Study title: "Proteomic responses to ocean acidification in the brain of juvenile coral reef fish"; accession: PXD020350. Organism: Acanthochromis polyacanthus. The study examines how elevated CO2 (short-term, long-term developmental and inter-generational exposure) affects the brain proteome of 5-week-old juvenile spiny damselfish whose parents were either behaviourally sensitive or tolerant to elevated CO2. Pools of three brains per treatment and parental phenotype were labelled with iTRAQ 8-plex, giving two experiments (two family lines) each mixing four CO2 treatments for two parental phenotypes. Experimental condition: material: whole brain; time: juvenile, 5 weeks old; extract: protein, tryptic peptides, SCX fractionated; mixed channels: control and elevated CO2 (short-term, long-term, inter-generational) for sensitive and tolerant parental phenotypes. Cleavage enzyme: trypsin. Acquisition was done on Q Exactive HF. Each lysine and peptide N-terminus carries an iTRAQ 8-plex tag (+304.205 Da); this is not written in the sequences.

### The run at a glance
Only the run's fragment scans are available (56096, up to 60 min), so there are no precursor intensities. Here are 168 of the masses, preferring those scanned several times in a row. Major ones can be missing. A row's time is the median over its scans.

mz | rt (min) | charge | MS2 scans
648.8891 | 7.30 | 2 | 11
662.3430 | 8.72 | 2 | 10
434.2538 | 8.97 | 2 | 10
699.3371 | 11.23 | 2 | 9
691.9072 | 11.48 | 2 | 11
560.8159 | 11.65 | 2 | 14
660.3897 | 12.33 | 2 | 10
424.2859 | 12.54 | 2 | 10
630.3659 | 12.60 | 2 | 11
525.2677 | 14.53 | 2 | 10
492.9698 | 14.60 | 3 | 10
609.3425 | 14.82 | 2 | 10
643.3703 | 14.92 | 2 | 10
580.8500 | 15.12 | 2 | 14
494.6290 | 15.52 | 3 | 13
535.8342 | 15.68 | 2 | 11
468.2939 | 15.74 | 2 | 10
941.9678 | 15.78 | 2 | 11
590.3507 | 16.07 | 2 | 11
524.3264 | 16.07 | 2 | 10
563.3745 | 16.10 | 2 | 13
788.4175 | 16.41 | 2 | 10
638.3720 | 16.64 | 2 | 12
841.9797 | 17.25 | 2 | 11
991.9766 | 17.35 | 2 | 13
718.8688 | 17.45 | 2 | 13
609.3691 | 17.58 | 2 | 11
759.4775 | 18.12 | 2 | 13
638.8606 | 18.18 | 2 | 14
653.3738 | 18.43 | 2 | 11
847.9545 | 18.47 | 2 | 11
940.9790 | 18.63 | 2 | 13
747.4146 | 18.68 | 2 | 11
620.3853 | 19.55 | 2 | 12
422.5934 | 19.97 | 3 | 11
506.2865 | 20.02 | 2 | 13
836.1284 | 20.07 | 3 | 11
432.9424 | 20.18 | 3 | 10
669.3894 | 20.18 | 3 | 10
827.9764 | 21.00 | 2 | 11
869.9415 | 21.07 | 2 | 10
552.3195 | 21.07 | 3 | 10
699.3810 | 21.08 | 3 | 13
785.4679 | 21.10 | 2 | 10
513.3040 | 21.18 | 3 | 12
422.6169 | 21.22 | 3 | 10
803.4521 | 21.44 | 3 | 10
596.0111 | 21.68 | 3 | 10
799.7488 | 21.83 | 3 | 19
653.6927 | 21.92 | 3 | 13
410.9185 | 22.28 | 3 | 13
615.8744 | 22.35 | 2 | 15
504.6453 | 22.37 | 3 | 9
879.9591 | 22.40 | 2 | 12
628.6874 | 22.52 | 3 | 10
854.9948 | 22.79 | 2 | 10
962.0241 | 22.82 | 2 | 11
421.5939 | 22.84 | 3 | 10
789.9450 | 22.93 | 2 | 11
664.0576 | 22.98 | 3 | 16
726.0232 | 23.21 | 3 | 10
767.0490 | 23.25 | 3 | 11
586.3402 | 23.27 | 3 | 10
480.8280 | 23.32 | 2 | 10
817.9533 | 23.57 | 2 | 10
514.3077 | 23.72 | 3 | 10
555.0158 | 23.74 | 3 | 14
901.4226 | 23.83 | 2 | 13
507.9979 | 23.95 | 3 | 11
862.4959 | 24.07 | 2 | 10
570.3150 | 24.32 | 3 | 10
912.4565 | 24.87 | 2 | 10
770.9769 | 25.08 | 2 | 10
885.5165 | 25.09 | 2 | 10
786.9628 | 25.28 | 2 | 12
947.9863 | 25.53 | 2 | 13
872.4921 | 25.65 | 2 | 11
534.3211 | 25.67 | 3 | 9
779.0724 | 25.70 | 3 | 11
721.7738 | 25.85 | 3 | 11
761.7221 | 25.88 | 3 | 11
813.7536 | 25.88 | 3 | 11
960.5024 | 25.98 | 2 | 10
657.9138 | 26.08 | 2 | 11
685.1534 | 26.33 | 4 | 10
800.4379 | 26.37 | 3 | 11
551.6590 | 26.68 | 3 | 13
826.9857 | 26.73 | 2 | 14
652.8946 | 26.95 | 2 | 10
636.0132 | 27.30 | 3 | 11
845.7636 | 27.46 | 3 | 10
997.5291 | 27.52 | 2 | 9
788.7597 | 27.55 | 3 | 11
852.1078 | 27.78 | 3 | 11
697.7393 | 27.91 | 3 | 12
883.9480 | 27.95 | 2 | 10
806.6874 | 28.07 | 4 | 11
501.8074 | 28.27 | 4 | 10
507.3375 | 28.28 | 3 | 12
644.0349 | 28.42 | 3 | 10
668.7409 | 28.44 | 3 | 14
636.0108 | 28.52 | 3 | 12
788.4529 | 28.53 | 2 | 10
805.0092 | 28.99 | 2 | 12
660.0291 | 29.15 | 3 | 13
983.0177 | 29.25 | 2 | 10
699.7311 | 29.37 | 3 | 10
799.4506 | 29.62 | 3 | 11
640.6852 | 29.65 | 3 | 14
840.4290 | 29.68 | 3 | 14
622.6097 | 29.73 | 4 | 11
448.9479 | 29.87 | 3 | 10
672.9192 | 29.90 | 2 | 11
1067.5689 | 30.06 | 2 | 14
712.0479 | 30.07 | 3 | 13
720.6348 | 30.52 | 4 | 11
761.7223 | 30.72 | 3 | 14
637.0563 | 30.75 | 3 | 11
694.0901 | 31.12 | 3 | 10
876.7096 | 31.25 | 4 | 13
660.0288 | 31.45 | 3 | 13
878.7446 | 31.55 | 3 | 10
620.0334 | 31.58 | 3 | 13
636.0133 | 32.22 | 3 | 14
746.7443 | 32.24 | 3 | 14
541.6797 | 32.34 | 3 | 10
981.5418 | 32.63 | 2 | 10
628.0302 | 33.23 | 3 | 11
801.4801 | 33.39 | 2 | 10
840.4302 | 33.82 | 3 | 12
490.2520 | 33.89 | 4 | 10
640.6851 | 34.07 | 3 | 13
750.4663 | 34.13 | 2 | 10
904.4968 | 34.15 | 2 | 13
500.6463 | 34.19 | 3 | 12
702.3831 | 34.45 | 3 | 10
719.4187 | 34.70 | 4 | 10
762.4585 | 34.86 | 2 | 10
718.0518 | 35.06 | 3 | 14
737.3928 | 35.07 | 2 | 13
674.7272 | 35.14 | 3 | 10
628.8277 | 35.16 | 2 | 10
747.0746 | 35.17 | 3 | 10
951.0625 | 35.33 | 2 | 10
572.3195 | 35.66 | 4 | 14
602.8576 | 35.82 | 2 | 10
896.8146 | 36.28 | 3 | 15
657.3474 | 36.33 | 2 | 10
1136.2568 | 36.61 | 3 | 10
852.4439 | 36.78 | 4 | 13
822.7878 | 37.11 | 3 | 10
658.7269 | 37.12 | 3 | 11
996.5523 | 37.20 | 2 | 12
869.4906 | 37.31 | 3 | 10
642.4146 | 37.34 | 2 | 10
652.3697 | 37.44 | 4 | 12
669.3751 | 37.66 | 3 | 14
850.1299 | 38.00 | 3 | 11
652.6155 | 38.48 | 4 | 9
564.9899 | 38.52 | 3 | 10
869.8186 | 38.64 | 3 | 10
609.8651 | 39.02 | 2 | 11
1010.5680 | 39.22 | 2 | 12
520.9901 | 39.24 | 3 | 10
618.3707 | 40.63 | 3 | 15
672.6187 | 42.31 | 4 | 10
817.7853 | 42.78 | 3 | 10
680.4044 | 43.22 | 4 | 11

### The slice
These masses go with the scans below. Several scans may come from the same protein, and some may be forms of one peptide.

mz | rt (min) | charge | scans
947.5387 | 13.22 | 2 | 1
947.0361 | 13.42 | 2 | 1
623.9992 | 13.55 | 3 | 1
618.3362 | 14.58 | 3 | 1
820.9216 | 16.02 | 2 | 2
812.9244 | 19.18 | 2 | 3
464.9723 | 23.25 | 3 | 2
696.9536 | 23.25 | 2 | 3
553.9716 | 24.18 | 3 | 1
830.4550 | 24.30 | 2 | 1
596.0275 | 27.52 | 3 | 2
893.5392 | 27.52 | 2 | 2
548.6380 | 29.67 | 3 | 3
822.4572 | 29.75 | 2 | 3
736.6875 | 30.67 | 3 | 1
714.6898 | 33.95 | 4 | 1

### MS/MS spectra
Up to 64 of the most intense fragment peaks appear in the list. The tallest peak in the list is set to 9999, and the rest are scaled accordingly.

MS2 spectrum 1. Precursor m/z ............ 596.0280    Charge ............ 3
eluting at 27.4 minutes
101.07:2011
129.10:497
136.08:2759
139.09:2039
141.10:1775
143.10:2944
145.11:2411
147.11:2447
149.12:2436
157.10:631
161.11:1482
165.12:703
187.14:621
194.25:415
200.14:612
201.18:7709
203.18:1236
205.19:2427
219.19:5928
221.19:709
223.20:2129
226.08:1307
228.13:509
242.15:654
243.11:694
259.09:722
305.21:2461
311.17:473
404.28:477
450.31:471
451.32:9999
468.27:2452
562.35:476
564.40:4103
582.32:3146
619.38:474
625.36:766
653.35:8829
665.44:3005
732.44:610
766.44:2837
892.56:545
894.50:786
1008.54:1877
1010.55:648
Hits: {"YGGALQNLTLK": "99%"}
Source protein: AP-2 complex subunit alpha (A0A3Q1FPB4)
Peak labels:
451.32  y1
653.35  b4
564.40  y2
582.32  b3
665.44  y3
766.44  b5
136.08  imm Y
305.21  intact tag
468.27  b1
101.07  imm Q
1008.54  b7
894.50  b6
243.11  internal QN
242.15  internal LQ
200.14  internal NL-CO
228.13  internal NL

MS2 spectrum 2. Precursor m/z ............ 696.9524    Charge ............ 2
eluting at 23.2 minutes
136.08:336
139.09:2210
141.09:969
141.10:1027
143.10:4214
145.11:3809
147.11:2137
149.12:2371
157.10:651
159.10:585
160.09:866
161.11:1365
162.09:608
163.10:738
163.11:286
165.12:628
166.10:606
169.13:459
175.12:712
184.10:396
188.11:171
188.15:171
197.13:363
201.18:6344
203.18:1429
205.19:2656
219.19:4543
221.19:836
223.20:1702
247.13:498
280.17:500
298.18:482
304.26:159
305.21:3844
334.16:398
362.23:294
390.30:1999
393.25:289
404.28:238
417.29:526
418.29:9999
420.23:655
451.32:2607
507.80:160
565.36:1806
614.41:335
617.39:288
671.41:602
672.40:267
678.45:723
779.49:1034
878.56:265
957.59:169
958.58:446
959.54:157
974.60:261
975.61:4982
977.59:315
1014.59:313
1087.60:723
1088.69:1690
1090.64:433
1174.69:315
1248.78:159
Hits: {"LPVTINK": "99%"}
Source protein: AP-2 complex subunit alpha (A0A3Q1FPB4)
Peak labels:
418.29  b1
975.61  y6
305.21  intact tag
451.32  y1
390.30  a1
565.36  y2
779.49  y4
678.45  y3
280.17  internal PVT-H2O
298.18  internal PVT
958.58  y6-NH3
614.41  b3
878.56  y5
957.59  y6-H2O

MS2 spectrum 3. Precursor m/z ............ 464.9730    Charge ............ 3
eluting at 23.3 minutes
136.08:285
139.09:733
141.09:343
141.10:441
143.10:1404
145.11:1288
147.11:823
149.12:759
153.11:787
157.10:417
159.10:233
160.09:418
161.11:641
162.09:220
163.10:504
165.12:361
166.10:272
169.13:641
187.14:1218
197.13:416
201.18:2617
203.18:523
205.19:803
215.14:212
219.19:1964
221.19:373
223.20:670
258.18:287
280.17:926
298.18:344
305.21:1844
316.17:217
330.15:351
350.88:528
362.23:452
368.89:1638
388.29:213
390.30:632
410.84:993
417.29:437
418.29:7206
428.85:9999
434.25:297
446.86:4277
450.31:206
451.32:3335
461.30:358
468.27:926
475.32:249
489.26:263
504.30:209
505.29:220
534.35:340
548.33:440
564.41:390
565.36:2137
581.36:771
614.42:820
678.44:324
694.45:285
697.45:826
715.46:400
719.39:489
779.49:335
Same neutral mass as scan 2, in a different charge state and at about the same time. Recurring here: that scan's b1, b3, y1, y2, y3 and y4.
Hits: {"LPVTINK": "98%"}
Source protein: AP-2 complex subunit alpha (A0A3Q1FPB4)
Peak labels:
418.29  b1
451.32  y1
565.36  y2
305.21  intact tag
280.17  internal PVT-H2O
697.45  b4-H2O
614.42  b3
390.30  a1
548.33  y2-NH3
715.46  b4
298.18  internal PVT
779.49  y4
678.44  y3

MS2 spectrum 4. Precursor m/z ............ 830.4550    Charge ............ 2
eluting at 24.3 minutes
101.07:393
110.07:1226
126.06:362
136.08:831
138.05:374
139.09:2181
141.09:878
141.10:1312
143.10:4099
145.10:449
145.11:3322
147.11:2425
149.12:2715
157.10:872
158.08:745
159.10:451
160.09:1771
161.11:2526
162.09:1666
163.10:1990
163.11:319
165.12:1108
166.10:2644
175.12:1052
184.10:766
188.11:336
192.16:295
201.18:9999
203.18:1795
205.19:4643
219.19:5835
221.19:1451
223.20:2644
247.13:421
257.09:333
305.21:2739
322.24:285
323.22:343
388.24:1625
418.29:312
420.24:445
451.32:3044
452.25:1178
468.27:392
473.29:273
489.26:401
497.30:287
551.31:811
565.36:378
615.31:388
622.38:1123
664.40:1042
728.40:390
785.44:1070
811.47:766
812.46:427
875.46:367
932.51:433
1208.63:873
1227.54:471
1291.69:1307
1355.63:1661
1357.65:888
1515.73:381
Hits: {"M(+15.99)YLFYGNK": "90%"}
Source protein: AP-2 complex subunit alpha (A0A3Q1FPB4)
Peak labels:
451.32  y1
305.21  intact tag
452.25  b1
622.38  y3
785.44  y4
664.40  b3-CH4SO
136.08  imm Y
551.31  b2-CH4SO
811.47  b4-CH4SO
932.51  y5
728.40  b3
615.31  b2
565.36  y2
875.46  b4

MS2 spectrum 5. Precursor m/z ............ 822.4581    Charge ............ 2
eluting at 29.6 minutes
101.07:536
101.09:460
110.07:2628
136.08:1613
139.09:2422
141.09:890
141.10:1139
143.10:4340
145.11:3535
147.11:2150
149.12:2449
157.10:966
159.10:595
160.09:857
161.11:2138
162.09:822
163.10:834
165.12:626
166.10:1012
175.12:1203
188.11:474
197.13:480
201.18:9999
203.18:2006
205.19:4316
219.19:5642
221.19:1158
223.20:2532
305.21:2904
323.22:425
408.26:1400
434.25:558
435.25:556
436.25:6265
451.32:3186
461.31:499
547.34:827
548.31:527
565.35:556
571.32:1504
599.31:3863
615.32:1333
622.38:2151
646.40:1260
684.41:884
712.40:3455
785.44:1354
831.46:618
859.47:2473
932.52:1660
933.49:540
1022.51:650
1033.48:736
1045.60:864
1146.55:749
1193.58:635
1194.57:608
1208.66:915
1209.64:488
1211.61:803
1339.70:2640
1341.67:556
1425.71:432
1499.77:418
Relative to scan 4, the neutral mass is about 15.99 Da lighter. Recurring here: that scan's y1, y2, y3, y4 and y5. Moved by the same mass: that scan's b1 to 436.25, b2 to 599.31, b3 to 712.40, b4 to 859.47.
Hits: {"MYLFYGNK": "99%"}
Source protein: AP-2 complex subunit alpha (A0A3Q1FPB4)
Peak labels:
436.25  b1
599.31  b2
712.40  b3
451.32  y1
305.21  intact tag
859.47  b4
622.38  y3
932.52  y5
136.08  imm Y
571.32  a2
408.26  a1
785.44  y4
1208.66  y7
684.41  a3
1045.60  y6
1022.51  b5
1193.58  b7
565.35  y2
Probably co-isolated: ELVPSHQLILTAMDGGTPQR [z=3] - y1 175.12, b2 547.34, y6 615.32, b3 646.40, y10 1033.48, y11 1146.55

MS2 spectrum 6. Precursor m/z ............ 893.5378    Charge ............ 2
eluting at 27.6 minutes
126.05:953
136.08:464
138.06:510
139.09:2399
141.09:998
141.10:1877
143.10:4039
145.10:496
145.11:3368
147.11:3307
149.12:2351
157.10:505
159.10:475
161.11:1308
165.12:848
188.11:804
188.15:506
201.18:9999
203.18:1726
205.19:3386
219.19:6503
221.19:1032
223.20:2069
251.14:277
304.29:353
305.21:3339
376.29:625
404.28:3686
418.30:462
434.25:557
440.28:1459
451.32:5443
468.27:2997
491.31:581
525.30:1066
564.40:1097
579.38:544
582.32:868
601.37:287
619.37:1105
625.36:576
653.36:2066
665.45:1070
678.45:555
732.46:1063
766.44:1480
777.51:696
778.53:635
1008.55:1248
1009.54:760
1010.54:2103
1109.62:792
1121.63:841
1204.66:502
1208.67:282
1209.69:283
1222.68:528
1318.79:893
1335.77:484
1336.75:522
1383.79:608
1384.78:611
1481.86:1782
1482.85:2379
The same neutral mass as scan 1, at another charge and at about the same time. The peaks in common include that scan's b1, b3, b4, b5, b7, y1, y2 and y3.
Hits: {"YGGALQNLTLK": "99%"}
Source protein: AP-2 complex subunit alpha (A0A3Q1FPB4)
Peak labels:
451.32  y1
305.21  intact tag
468.27  b1
653.36  b4
766.44  b5
440.28  a1
1008.55  b7
564.40  y2
665.45  y3
525.30  b2
1318.79  y10
582.32  b3
1121.63  b8
778.53  y4
625.36  a4
1222.68  b9
1204.66  b9-H2O
1335.77  b10
136.08  imm Y

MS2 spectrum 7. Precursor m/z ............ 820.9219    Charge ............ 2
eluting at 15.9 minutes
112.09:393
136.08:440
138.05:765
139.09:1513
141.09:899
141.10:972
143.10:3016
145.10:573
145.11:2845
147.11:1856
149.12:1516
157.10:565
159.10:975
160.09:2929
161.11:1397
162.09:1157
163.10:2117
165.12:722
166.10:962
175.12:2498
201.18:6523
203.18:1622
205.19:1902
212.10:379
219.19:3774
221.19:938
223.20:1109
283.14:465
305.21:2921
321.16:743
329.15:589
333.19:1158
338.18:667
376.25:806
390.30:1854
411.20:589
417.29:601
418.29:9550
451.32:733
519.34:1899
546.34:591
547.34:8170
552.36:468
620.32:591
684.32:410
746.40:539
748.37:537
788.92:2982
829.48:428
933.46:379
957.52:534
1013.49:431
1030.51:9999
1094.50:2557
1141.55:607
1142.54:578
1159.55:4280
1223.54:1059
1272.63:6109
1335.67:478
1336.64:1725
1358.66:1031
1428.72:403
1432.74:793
Hits: {"LEPNAQAQM(+15.99)YR": "99%"}
Source protein: AP-2 complex subunit alpha (A0A3Q1FPB4)
Peak labels:
1030.51  y9-CH4SO
418.29  b1
547.34  b2
1159.55  y10-CH4SO
788.92  parent-CH4SO²⁺
305.21  intact tag
1094.50  y9
175.12  y1
519.34  a2
390.30  a1
1223.54  y10
321.16  y2-NH3
338.18  y2
620.32  y5-CH4SO
411.20  internal PNAQ
748.37  y6-CH4SO
957.52  b6
283.14  internal PNA
136.08  imm Y
829.48  b5
684.32  y5
112.09  imm R-NH3
933.46  y8-CH4SO

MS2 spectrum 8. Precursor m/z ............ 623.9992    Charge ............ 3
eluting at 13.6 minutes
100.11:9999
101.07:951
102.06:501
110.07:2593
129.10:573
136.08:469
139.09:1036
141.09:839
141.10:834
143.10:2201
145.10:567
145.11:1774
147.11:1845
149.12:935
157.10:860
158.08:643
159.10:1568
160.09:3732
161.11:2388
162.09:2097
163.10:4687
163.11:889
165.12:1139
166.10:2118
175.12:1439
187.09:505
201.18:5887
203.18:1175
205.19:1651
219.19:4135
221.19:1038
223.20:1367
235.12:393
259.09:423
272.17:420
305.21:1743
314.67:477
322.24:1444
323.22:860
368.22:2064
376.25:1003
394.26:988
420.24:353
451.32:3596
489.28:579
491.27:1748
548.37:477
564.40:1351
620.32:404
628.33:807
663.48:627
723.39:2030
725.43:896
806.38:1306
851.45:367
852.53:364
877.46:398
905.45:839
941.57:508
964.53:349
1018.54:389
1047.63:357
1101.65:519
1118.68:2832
Hits: {"AN(+0.98)HSM(+15.99)DTEVLK": "50%"}
Source protein: AP-2 complex subunit alpha (A0A3Q1FPB4), if the peptide is right
Peak labels:
451.32  y1
110.07  imm H
491.27  b2
305.21  intact tag
564.40  y2
376.25  b1
628.33  b3
102.06  imm E
314.67  b3²⁺

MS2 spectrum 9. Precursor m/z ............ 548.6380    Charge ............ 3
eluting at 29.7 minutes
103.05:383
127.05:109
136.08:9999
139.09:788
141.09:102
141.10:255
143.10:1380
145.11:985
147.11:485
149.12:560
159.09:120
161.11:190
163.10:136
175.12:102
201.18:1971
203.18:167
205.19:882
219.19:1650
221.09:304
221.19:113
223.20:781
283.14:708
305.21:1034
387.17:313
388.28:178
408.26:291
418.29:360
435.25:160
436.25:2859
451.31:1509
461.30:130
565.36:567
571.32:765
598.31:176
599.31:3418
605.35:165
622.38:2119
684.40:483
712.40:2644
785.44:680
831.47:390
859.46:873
The same neutral mass as scan 5, at another charge and at about the same time. Recurring here: scan 5's b1, b2, b3, b4, y1, y2, y3 and y4.
Hits: {"MYLFYGNK": "99%"}
Source protein: AP-2 complex subunit alpha (A0A3Q1FPB4)
Peak labels:
136.08  imm Y
599.31  b2
436.25  b1
712.40  b3
622.38  y3
451.31  y1
305.21  intact tag
859.46  b4
571.32  a2
785.44  y4
565.36  y2
684.40  a3
831.47  a4
221.09  internal YG
408.26  a1
605.35  y3-NH3

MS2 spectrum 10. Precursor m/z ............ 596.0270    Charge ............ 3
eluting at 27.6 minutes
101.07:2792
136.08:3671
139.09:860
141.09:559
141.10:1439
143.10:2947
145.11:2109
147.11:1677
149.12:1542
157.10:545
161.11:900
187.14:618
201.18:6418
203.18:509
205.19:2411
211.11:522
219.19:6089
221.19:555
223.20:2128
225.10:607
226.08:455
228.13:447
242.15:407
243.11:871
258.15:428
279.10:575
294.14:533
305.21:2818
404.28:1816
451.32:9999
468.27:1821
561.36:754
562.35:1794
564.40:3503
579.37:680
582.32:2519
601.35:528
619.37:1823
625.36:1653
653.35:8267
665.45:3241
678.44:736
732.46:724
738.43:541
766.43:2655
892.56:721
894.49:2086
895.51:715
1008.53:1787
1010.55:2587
The same neutral mass as scan 6, at another charge and at about the same time. Recurring here: scan 6's b1, b3, b4, b5, y1, y2 and y3.
Hits: {"YGGALQNLTLK": "99%"}
Source protein: AP-2 complex subunit alpha (A0A3Q1FPB4)
Peak labels:
451.32  y1
653.35  b4
136.08  imm Y
564.40  y2
665.45  y3
305.21  intact tag
101.07  imm Q
766.43  b5
582.32  b3
894.49  b6
468.27  b1
1008.53  b7
625.36  a4
243.11  internal QN
892.56  y5
228.13  internal NL
242.15  internal LQ

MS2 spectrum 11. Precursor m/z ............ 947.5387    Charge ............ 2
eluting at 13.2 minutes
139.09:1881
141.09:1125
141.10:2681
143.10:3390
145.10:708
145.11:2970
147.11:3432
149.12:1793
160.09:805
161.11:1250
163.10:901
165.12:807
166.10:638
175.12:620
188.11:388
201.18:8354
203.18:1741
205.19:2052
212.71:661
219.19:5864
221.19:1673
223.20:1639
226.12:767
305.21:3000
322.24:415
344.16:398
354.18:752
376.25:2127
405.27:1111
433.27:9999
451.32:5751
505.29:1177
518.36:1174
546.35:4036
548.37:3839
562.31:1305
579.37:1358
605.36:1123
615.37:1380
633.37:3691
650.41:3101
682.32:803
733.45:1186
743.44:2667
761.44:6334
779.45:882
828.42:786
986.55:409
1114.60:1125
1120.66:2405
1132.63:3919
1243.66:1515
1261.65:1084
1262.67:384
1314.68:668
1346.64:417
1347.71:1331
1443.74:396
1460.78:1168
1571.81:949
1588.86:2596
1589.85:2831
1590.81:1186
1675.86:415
Hits: {"QLSQPQQEAQK as its M+1 isotope": "99%"}
Source protein: AP-2 complex subunit alpha (A0A3Q1FPB4)
Peak labels:
433.27  b1
761.44  b4
451.32  y1
546.35  b2
1132.63  y7
650.41  y3
305.21  intact tag
743.44  b4-H2O
1243.66  b8
615.37  b3-H2O
579.37  y2
1347.71  y9
733.45  a4
518.36  a2
1460.78  y10
1114.60  b7
405.27  a1
779.45  y4
354.18  internal QPQ
1314.68  b9
986.55  b6

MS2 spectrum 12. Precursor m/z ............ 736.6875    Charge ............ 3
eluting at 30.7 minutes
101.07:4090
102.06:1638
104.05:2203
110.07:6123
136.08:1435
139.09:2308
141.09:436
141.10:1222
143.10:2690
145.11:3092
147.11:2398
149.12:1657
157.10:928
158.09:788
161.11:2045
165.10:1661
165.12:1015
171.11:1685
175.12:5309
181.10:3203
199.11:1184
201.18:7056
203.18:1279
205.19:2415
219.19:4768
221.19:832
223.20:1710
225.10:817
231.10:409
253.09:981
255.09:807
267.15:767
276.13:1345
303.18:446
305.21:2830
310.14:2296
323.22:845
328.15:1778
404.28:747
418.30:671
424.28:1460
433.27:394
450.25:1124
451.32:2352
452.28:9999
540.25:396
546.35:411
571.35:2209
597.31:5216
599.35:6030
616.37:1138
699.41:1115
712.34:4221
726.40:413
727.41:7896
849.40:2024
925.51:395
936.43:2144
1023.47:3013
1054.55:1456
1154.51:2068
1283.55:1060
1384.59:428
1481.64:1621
Hits: {"FFQPTEMSSHDFFQR": "99%"}
Source protein: AP-2 complex subunit alpha (A0A3Q1FPB4)
Peak labels:
452.28  b1
727.41  b3
110.07  imm H
599.35  b2
175.12  y1
597.31  y4
712.34  y5
101.07  imm Q
181.10  internal PT-H2O
1023.47  y8
305.21  intact tag
310.14  internal PTE-H2O
571.35  a2
104.05  imm M
936.43  y7
1154.51  y9
849.40  y6
328.15  internal PTE
171.11  internal PT-CO
102.06  imm E
1481.64  y12
424.28  a1
1054.55  b6
276.13  internal FQ
199.11  internal PT
450.25  y3
699.41  a3
1283.55  y10
253.09  internal HD
225.10  internal SH
158.09  y1-NH3
303.18  y2
1384.59  y11
231.10  internal TE
925.51  b5

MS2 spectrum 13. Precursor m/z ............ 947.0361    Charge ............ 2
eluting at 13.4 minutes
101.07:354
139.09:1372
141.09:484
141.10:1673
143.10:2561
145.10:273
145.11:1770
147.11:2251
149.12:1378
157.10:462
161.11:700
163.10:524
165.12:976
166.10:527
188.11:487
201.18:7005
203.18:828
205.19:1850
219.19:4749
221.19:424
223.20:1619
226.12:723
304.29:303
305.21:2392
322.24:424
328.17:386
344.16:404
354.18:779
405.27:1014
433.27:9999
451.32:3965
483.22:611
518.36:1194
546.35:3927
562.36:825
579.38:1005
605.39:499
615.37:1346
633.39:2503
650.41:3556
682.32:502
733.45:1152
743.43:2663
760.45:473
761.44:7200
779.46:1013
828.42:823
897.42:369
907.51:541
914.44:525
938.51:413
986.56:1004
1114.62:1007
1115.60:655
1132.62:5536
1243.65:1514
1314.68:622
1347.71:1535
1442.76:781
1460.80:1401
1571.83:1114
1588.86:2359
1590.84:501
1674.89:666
Hits: {"QLSQPQQEAQK": "99%"}
Source protein: AP-2 complex subunit alpha (A0A3Q1FPB4)
Peak labels:
433.27  b1
761.44  b4
1132.62  y7
451.32  y1
546.35  b2
650.41  y3
743.43  b4-H2O
633.39  b3
305.21  intact tag
1347.71  y9
1243.65  b8
1460.80  y10
615.37  b3-H2O
518.36  a2
733.45  a4
405.27  a1
779.46  y4
1114.62  b7
579.38  y2
986.56  b6
1442.76  b10
354.18  internal QPQ
226.12  internal QP
1115.60  y7-NH3
483.22  internal PQQE
907.51  y5
605.39  a3
101.07  imm Q

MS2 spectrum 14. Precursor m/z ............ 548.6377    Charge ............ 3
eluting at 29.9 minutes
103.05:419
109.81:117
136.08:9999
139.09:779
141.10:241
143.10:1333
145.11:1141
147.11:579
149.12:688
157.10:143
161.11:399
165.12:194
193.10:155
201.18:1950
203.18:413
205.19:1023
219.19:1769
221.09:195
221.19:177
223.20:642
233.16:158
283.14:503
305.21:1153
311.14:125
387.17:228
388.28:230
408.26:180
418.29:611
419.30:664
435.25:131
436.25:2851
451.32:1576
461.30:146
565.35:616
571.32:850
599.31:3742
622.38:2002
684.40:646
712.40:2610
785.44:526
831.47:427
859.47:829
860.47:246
The same precursor as scan 9 and at about the same time. The peaks in common include that scan's b1, b2, b3, y1, y2, y3 and y4.
Hits: {"MYLFYGNK": "99%"}
Source protein: AP-2 complex subunit alpha (A0A3Q1FPB4)
Peak labels:
136.08  imm Y
599.31  b2
436.25  b1
712.40  b3
622.38  y3
451.32  y1
305.21  intact tag
571.32  a2
684.40  a3
565.35  y2
785.44  y4
283.14  internal FY-CO
221.09  internal YG
408.26  a1
193.10  internal YG-CO
311.14  internal FY

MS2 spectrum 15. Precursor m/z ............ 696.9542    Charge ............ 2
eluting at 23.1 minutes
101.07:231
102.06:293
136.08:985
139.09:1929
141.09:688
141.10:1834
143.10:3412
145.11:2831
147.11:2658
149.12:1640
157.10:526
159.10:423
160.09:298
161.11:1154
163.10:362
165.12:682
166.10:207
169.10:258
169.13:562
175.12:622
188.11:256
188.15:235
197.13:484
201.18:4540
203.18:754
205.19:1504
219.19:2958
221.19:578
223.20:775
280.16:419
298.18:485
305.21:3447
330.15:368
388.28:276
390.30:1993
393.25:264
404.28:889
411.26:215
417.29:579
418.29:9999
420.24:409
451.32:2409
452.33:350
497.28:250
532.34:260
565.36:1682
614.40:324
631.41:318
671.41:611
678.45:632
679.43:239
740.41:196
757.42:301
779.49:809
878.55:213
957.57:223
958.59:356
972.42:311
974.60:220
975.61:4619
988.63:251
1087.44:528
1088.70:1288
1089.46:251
The same neutral mass as scan 3, in a different charge state and at about the same time. The peaks in common include that scan's b1, y1, y2, y3 and y4.
Hits: {"LPVTINK": "99%"}
Source protein: AP-2 complex subunit alpha (A0A3Q1FPB4)
Peak labels:
418.29  b1
975.61  y6
305.21  intact tag
451.32  y1
390.30  a1
565.36  y2
779.49  y4
678.45  y3
298.18  internal PVT
280.16  internal PVT-H2O
958.59  y6-NH3
411.26  internal PVTI
878.55  y5

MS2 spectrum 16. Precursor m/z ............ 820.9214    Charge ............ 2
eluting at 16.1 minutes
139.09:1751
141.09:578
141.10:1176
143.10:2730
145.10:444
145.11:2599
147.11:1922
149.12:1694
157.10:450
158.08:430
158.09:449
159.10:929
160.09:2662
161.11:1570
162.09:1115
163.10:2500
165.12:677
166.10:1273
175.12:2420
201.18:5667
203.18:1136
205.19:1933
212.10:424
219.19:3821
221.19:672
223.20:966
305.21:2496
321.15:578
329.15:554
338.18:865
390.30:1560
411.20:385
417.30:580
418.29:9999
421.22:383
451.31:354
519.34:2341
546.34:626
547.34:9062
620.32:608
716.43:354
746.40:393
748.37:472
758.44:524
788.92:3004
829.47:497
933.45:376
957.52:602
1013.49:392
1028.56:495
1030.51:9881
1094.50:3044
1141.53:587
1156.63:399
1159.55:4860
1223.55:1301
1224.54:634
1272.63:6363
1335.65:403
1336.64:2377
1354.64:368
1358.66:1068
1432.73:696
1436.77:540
The same precursor as scan 7 and at about the same time. The peaks in common include that scan's b1, b2, b5, b6, y1, y2, y9 and y10.
Hits: {"LEPNAQAQM(+15.99)YR": "99%"}
Source protein: AP-2 complex subunit alpha (A0A3Q1FPB4)
Peak labels:
418.29  b1
1030.51  y9-CH4SO
547.34  b2
1159.55  y10-CH4SO
1094.50  y9
788.92  parent-CH4SO²⁺
175.12  y1
519.34  a2
390.30  a1
1223.55  y10
338.18  y2
620.32  y5-CH4SO
957.52  b6
321.15  y2-NH3
758.44  b4
829.47  b5
1028.56  b7
748.37  y6-CH4SO
158.09  y1-NH3
1156.63  b8
411.20  internal PNAQ
421.22  y3-CH4SO
933.45  y8-CH4SO

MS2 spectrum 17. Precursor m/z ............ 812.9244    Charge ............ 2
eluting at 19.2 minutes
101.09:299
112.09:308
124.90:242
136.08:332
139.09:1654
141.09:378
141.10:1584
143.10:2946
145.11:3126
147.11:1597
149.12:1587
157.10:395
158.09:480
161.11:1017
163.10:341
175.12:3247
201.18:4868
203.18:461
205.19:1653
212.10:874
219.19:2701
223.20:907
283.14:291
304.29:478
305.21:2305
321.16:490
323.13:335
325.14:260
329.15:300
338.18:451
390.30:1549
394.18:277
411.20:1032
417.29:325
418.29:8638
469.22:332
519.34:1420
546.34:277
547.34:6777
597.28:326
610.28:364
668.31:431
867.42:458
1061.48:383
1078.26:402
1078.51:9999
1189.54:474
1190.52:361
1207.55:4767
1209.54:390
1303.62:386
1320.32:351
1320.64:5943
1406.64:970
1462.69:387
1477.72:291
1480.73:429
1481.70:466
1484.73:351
Relative to scan 16, this peptide measures about 15.99 Da lighter. Recurring here: that scan's b1, b2, y1 and y2. Moved by the same mass: that scan's y9 to 1078.51, y10 to 1207.55.
Hits: {"LEPNAQAQMYR": "99%"}
Source protein: AP-2 complex subunit alpha (A0A3Q1FPB4)
Peak labels:
1078.51  y9
418.29  b1
547.34  b2
1207.55  y10
175.12  y1
305.21  intact tag
390.30  a1
519.34  a2
411.20  internal PNAQ
212.10  internal PN
321.16  y2-NH3
158.09  y1-NH3
1189.54  y10-H2O
867.42  y7
338.18  y2
668.31  y5
1061.48  y9-NH3
1190.52  y10-NH3
469.22  y3
136.08  imm Y
597.28  y4
112.09  imm R-NH3
283.14  internal PNA

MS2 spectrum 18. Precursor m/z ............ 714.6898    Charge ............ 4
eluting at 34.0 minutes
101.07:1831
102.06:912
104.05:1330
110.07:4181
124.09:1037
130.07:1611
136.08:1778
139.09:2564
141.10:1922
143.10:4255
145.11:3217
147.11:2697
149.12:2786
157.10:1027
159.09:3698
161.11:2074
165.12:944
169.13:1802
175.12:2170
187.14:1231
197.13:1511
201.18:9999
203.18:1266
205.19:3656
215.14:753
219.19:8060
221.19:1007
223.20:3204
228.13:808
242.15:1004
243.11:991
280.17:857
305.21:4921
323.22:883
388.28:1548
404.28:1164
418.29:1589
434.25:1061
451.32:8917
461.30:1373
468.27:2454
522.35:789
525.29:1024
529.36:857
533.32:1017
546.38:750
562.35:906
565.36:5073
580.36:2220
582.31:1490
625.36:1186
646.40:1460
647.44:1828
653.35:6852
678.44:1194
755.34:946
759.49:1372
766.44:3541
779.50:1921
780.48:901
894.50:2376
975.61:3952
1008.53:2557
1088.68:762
Compared with scan 1, this peptide measures about 1069.67 Da heavier. Recurring here: that scan's b1, b3, b4, b5, b6, b7 and y1.
Hits: {"YGGALQNLTLKLPVTINK": "99%"}
Source protein: AP-2 complex subunit alpha (A0A3Q1FPB4)
Peak labels:
451.32  y1
653.35  b4
565.36  y2
305.21  intact tag
975.61  y6
766.44  b5
1008.53  b7
468.27  b1
894.50  b6
779.50  y4
101.07  imm Q
647.44  internal TLK
136.08  imm Y
582.31  b3
678.44  y3
625.36  a4
525.29  b2
242.15  internal GAL
1088.68  y7

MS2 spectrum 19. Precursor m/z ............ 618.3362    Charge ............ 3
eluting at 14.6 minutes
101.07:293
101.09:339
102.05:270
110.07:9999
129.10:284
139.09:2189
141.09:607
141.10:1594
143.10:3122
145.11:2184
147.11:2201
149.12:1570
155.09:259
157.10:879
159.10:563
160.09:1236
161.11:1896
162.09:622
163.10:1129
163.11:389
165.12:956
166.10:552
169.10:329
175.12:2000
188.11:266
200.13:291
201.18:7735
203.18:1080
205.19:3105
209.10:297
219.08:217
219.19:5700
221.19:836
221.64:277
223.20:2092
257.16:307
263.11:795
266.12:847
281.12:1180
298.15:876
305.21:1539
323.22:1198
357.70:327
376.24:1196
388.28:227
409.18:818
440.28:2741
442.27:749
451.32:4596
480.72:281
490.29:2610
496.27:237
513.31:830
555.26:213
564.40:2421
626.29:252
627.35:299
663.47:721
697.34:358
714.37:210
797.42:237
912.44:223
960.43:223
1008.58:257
Hits: {"ANHSMDTEVLK": "99%"}
Source protein: AP-2 complex subunit alpha (A0A3Q1FPB4)
Peak labels:
110.07  imm H
451.32  y1
490.29  b2
564.40  y2
305.21  intact tag
376.24  b1
663.47  y3
357.70  b4²⁺
627.35  b3
480.72  b6²⁺
102.05  imm E
1008.58  y6

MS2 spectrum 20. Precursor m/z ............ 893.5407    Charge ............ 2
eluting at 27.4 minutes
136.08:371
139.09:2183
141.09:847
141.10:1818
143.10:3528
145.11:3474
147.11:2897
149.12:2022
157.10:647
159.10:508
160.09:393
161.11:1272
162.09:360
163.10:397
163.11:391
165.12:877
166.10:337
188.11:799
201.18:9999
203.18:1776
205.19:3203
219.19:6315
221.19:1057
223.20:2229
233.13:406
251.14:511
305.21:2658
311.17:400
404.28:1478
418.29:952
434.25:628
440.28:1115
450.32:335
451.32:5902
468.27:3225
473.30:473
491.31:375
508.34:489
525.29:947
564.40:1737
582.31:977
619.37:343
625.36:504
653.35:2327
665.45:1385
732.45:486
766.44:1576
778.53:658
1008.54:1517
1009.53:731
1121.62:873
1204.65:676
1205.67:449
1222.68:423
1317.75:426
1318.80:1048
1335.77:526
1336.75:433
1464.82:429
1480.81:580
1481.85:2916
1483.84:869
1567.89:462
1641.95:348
Same neutral mass as scan 1, at another charge and at about the same time. The peaks in common include that scan's b1, b3, b4, b5, b7, y1, y2 and y3.
Hits: {"YGGALQNLTLK": "99%"}
Source protein: AP-2 complex subunit alpha (A0A3Q1FPB4)
Peak labels:
451.32  y1
468.27  b1
305.21  intact tag
653.35  b4
564.40  y2
766.44  b5
1008.54  b7
665.45  y3
440.28  a1
1318.80  y10
582.31  b3
525.29  b2
1121.62  b8
1204.65  b9-H2O
778.53  y4
1335.77  b10
1317.75  b10-H2O
1222.68  b9
136.08  imm Y

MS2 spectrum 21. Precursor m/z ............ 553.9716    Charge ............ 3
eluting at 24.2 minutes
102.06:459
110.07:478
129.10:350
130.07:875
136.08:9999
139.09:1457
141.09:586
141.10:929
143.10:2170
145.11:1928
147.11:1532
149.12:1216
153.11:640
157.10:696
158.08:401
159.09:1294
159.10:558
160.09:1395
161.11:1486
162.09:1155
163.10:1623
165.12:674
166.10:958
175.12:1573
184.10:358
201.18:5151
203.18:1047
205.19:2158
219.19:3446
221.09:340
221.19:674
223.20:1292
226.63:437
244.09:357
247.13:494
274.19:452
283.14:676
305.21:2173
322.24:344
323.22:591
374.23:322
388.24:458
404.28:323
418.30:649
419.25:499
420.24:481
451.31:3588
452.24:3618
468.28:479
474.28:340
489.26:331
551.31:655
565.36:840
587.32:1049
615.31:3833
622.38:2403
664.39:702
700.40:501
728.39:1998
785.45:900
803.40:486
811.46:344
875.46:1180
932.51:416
The same neutral mass as scan 4, in a different charge state and at about the same time. Shared peaks include that scan's b2, b3, b4, y1, y2, y3, y4 and y5.
Hits: {"M(+15.99)YLFYGNK": "99%"}
Source protein: AP-2 complex subunit alpha (A0A3Q1FPB4)
Peak labels:
136.08  imm Y
615.31  b2
452.24  b1
451.31  y1
622.38  y3
305.21  intact tag
728.39  b3
875.46  b4
587.32  a2
785.45  y4
565.36  y2
664.39  b3-CH4SO
551.31  b2-CH4SO
700.40  a3
932.51  y5
811.46  b4-CH4SO

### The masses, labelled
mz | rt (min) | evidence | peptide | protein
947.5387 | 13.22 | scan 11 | QLSQPQQEAQK as its M+1 isotope | AP-2 complex subunit alpha (A0A3Q1FPB4)
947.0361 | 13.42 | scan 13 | QLSQPQQEAQK | AP-2 complex subunit alpha (A0A3Q1FPB4)
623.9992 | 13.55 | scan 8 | AN(+0.98)HSM(+15.99)DTEVLK (only a guess) | AP-2 complex subunit alpha (A0A3Q1FPB4), if the peptide is right
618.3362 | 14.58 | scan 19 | ANHSMDTEVLK | AP-2 complex subunit alpha (A0A3Q1FPB4)
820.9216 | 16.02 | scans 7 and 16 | LEPNAQAQM(+15.99)YR | AP-2 complex subunit alpha (A0A3Q1FPB4)
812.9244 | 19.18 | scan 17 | LEPNAQAQMYR | AP-2 complex subunit alpha (A0A3Q1FPB4)
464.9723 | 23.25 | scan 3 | LPVTINK | AP-2 complex subunit alpha (A0A3Q1FPB4)
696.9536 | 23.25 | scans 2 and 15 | LPVTINK | AP-2 complex subunit alpha (A0A3Q1FPB4)
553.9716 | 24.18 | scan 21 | M(+15.99)YLFYGNK | AP-2 complex subunit alpha (A0A3Q1FPB4)
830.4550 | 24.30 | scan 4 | M(+15.99)YLFYGNK | AP-2 complex subunit alpha (A0A3Q1FPB4)
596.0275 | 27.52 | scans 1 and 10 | YGGALQNLTLK | AP-2 complex subunit alpha (A0A3Q1FPB4)
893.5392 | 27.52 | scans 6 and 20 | YGGALQNLTLK | AP-2 complex subunit alpha (A0A3Q1FPB4)
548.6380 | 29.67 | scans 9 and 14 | MYLFYGNK | AP-2 complex subunit alpha (A0A3Q1FPB4)
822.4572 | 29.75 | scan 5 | MYLFYGNK | AP-2 complex subunit alpha (A0A3Q1FPB4)
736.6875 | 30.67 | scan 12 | FFQPTEMSSHDFFQR | AP-2 complex subunit alpha (A0A3Q1FPB4)
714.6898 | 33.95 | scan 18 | YGGALQNLTLKLPVTINK | AP-2 complex subunit alpha (A0A3Q1FPB4)

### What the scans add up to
- Scans 1, 2, 3, 4, 5, 6, 7, 9, 10, 11, 12, 13, 14, 15, 16, 17, 18, 19, 20 and 21: 8 peptides of AP-2 complex subunit alpha (A0A3Q1FPB4). These scans cover residues 733-740, 806-838, 841-851, 855-865 and 905-915 of its 937 residues. Scan 8 may belong here too.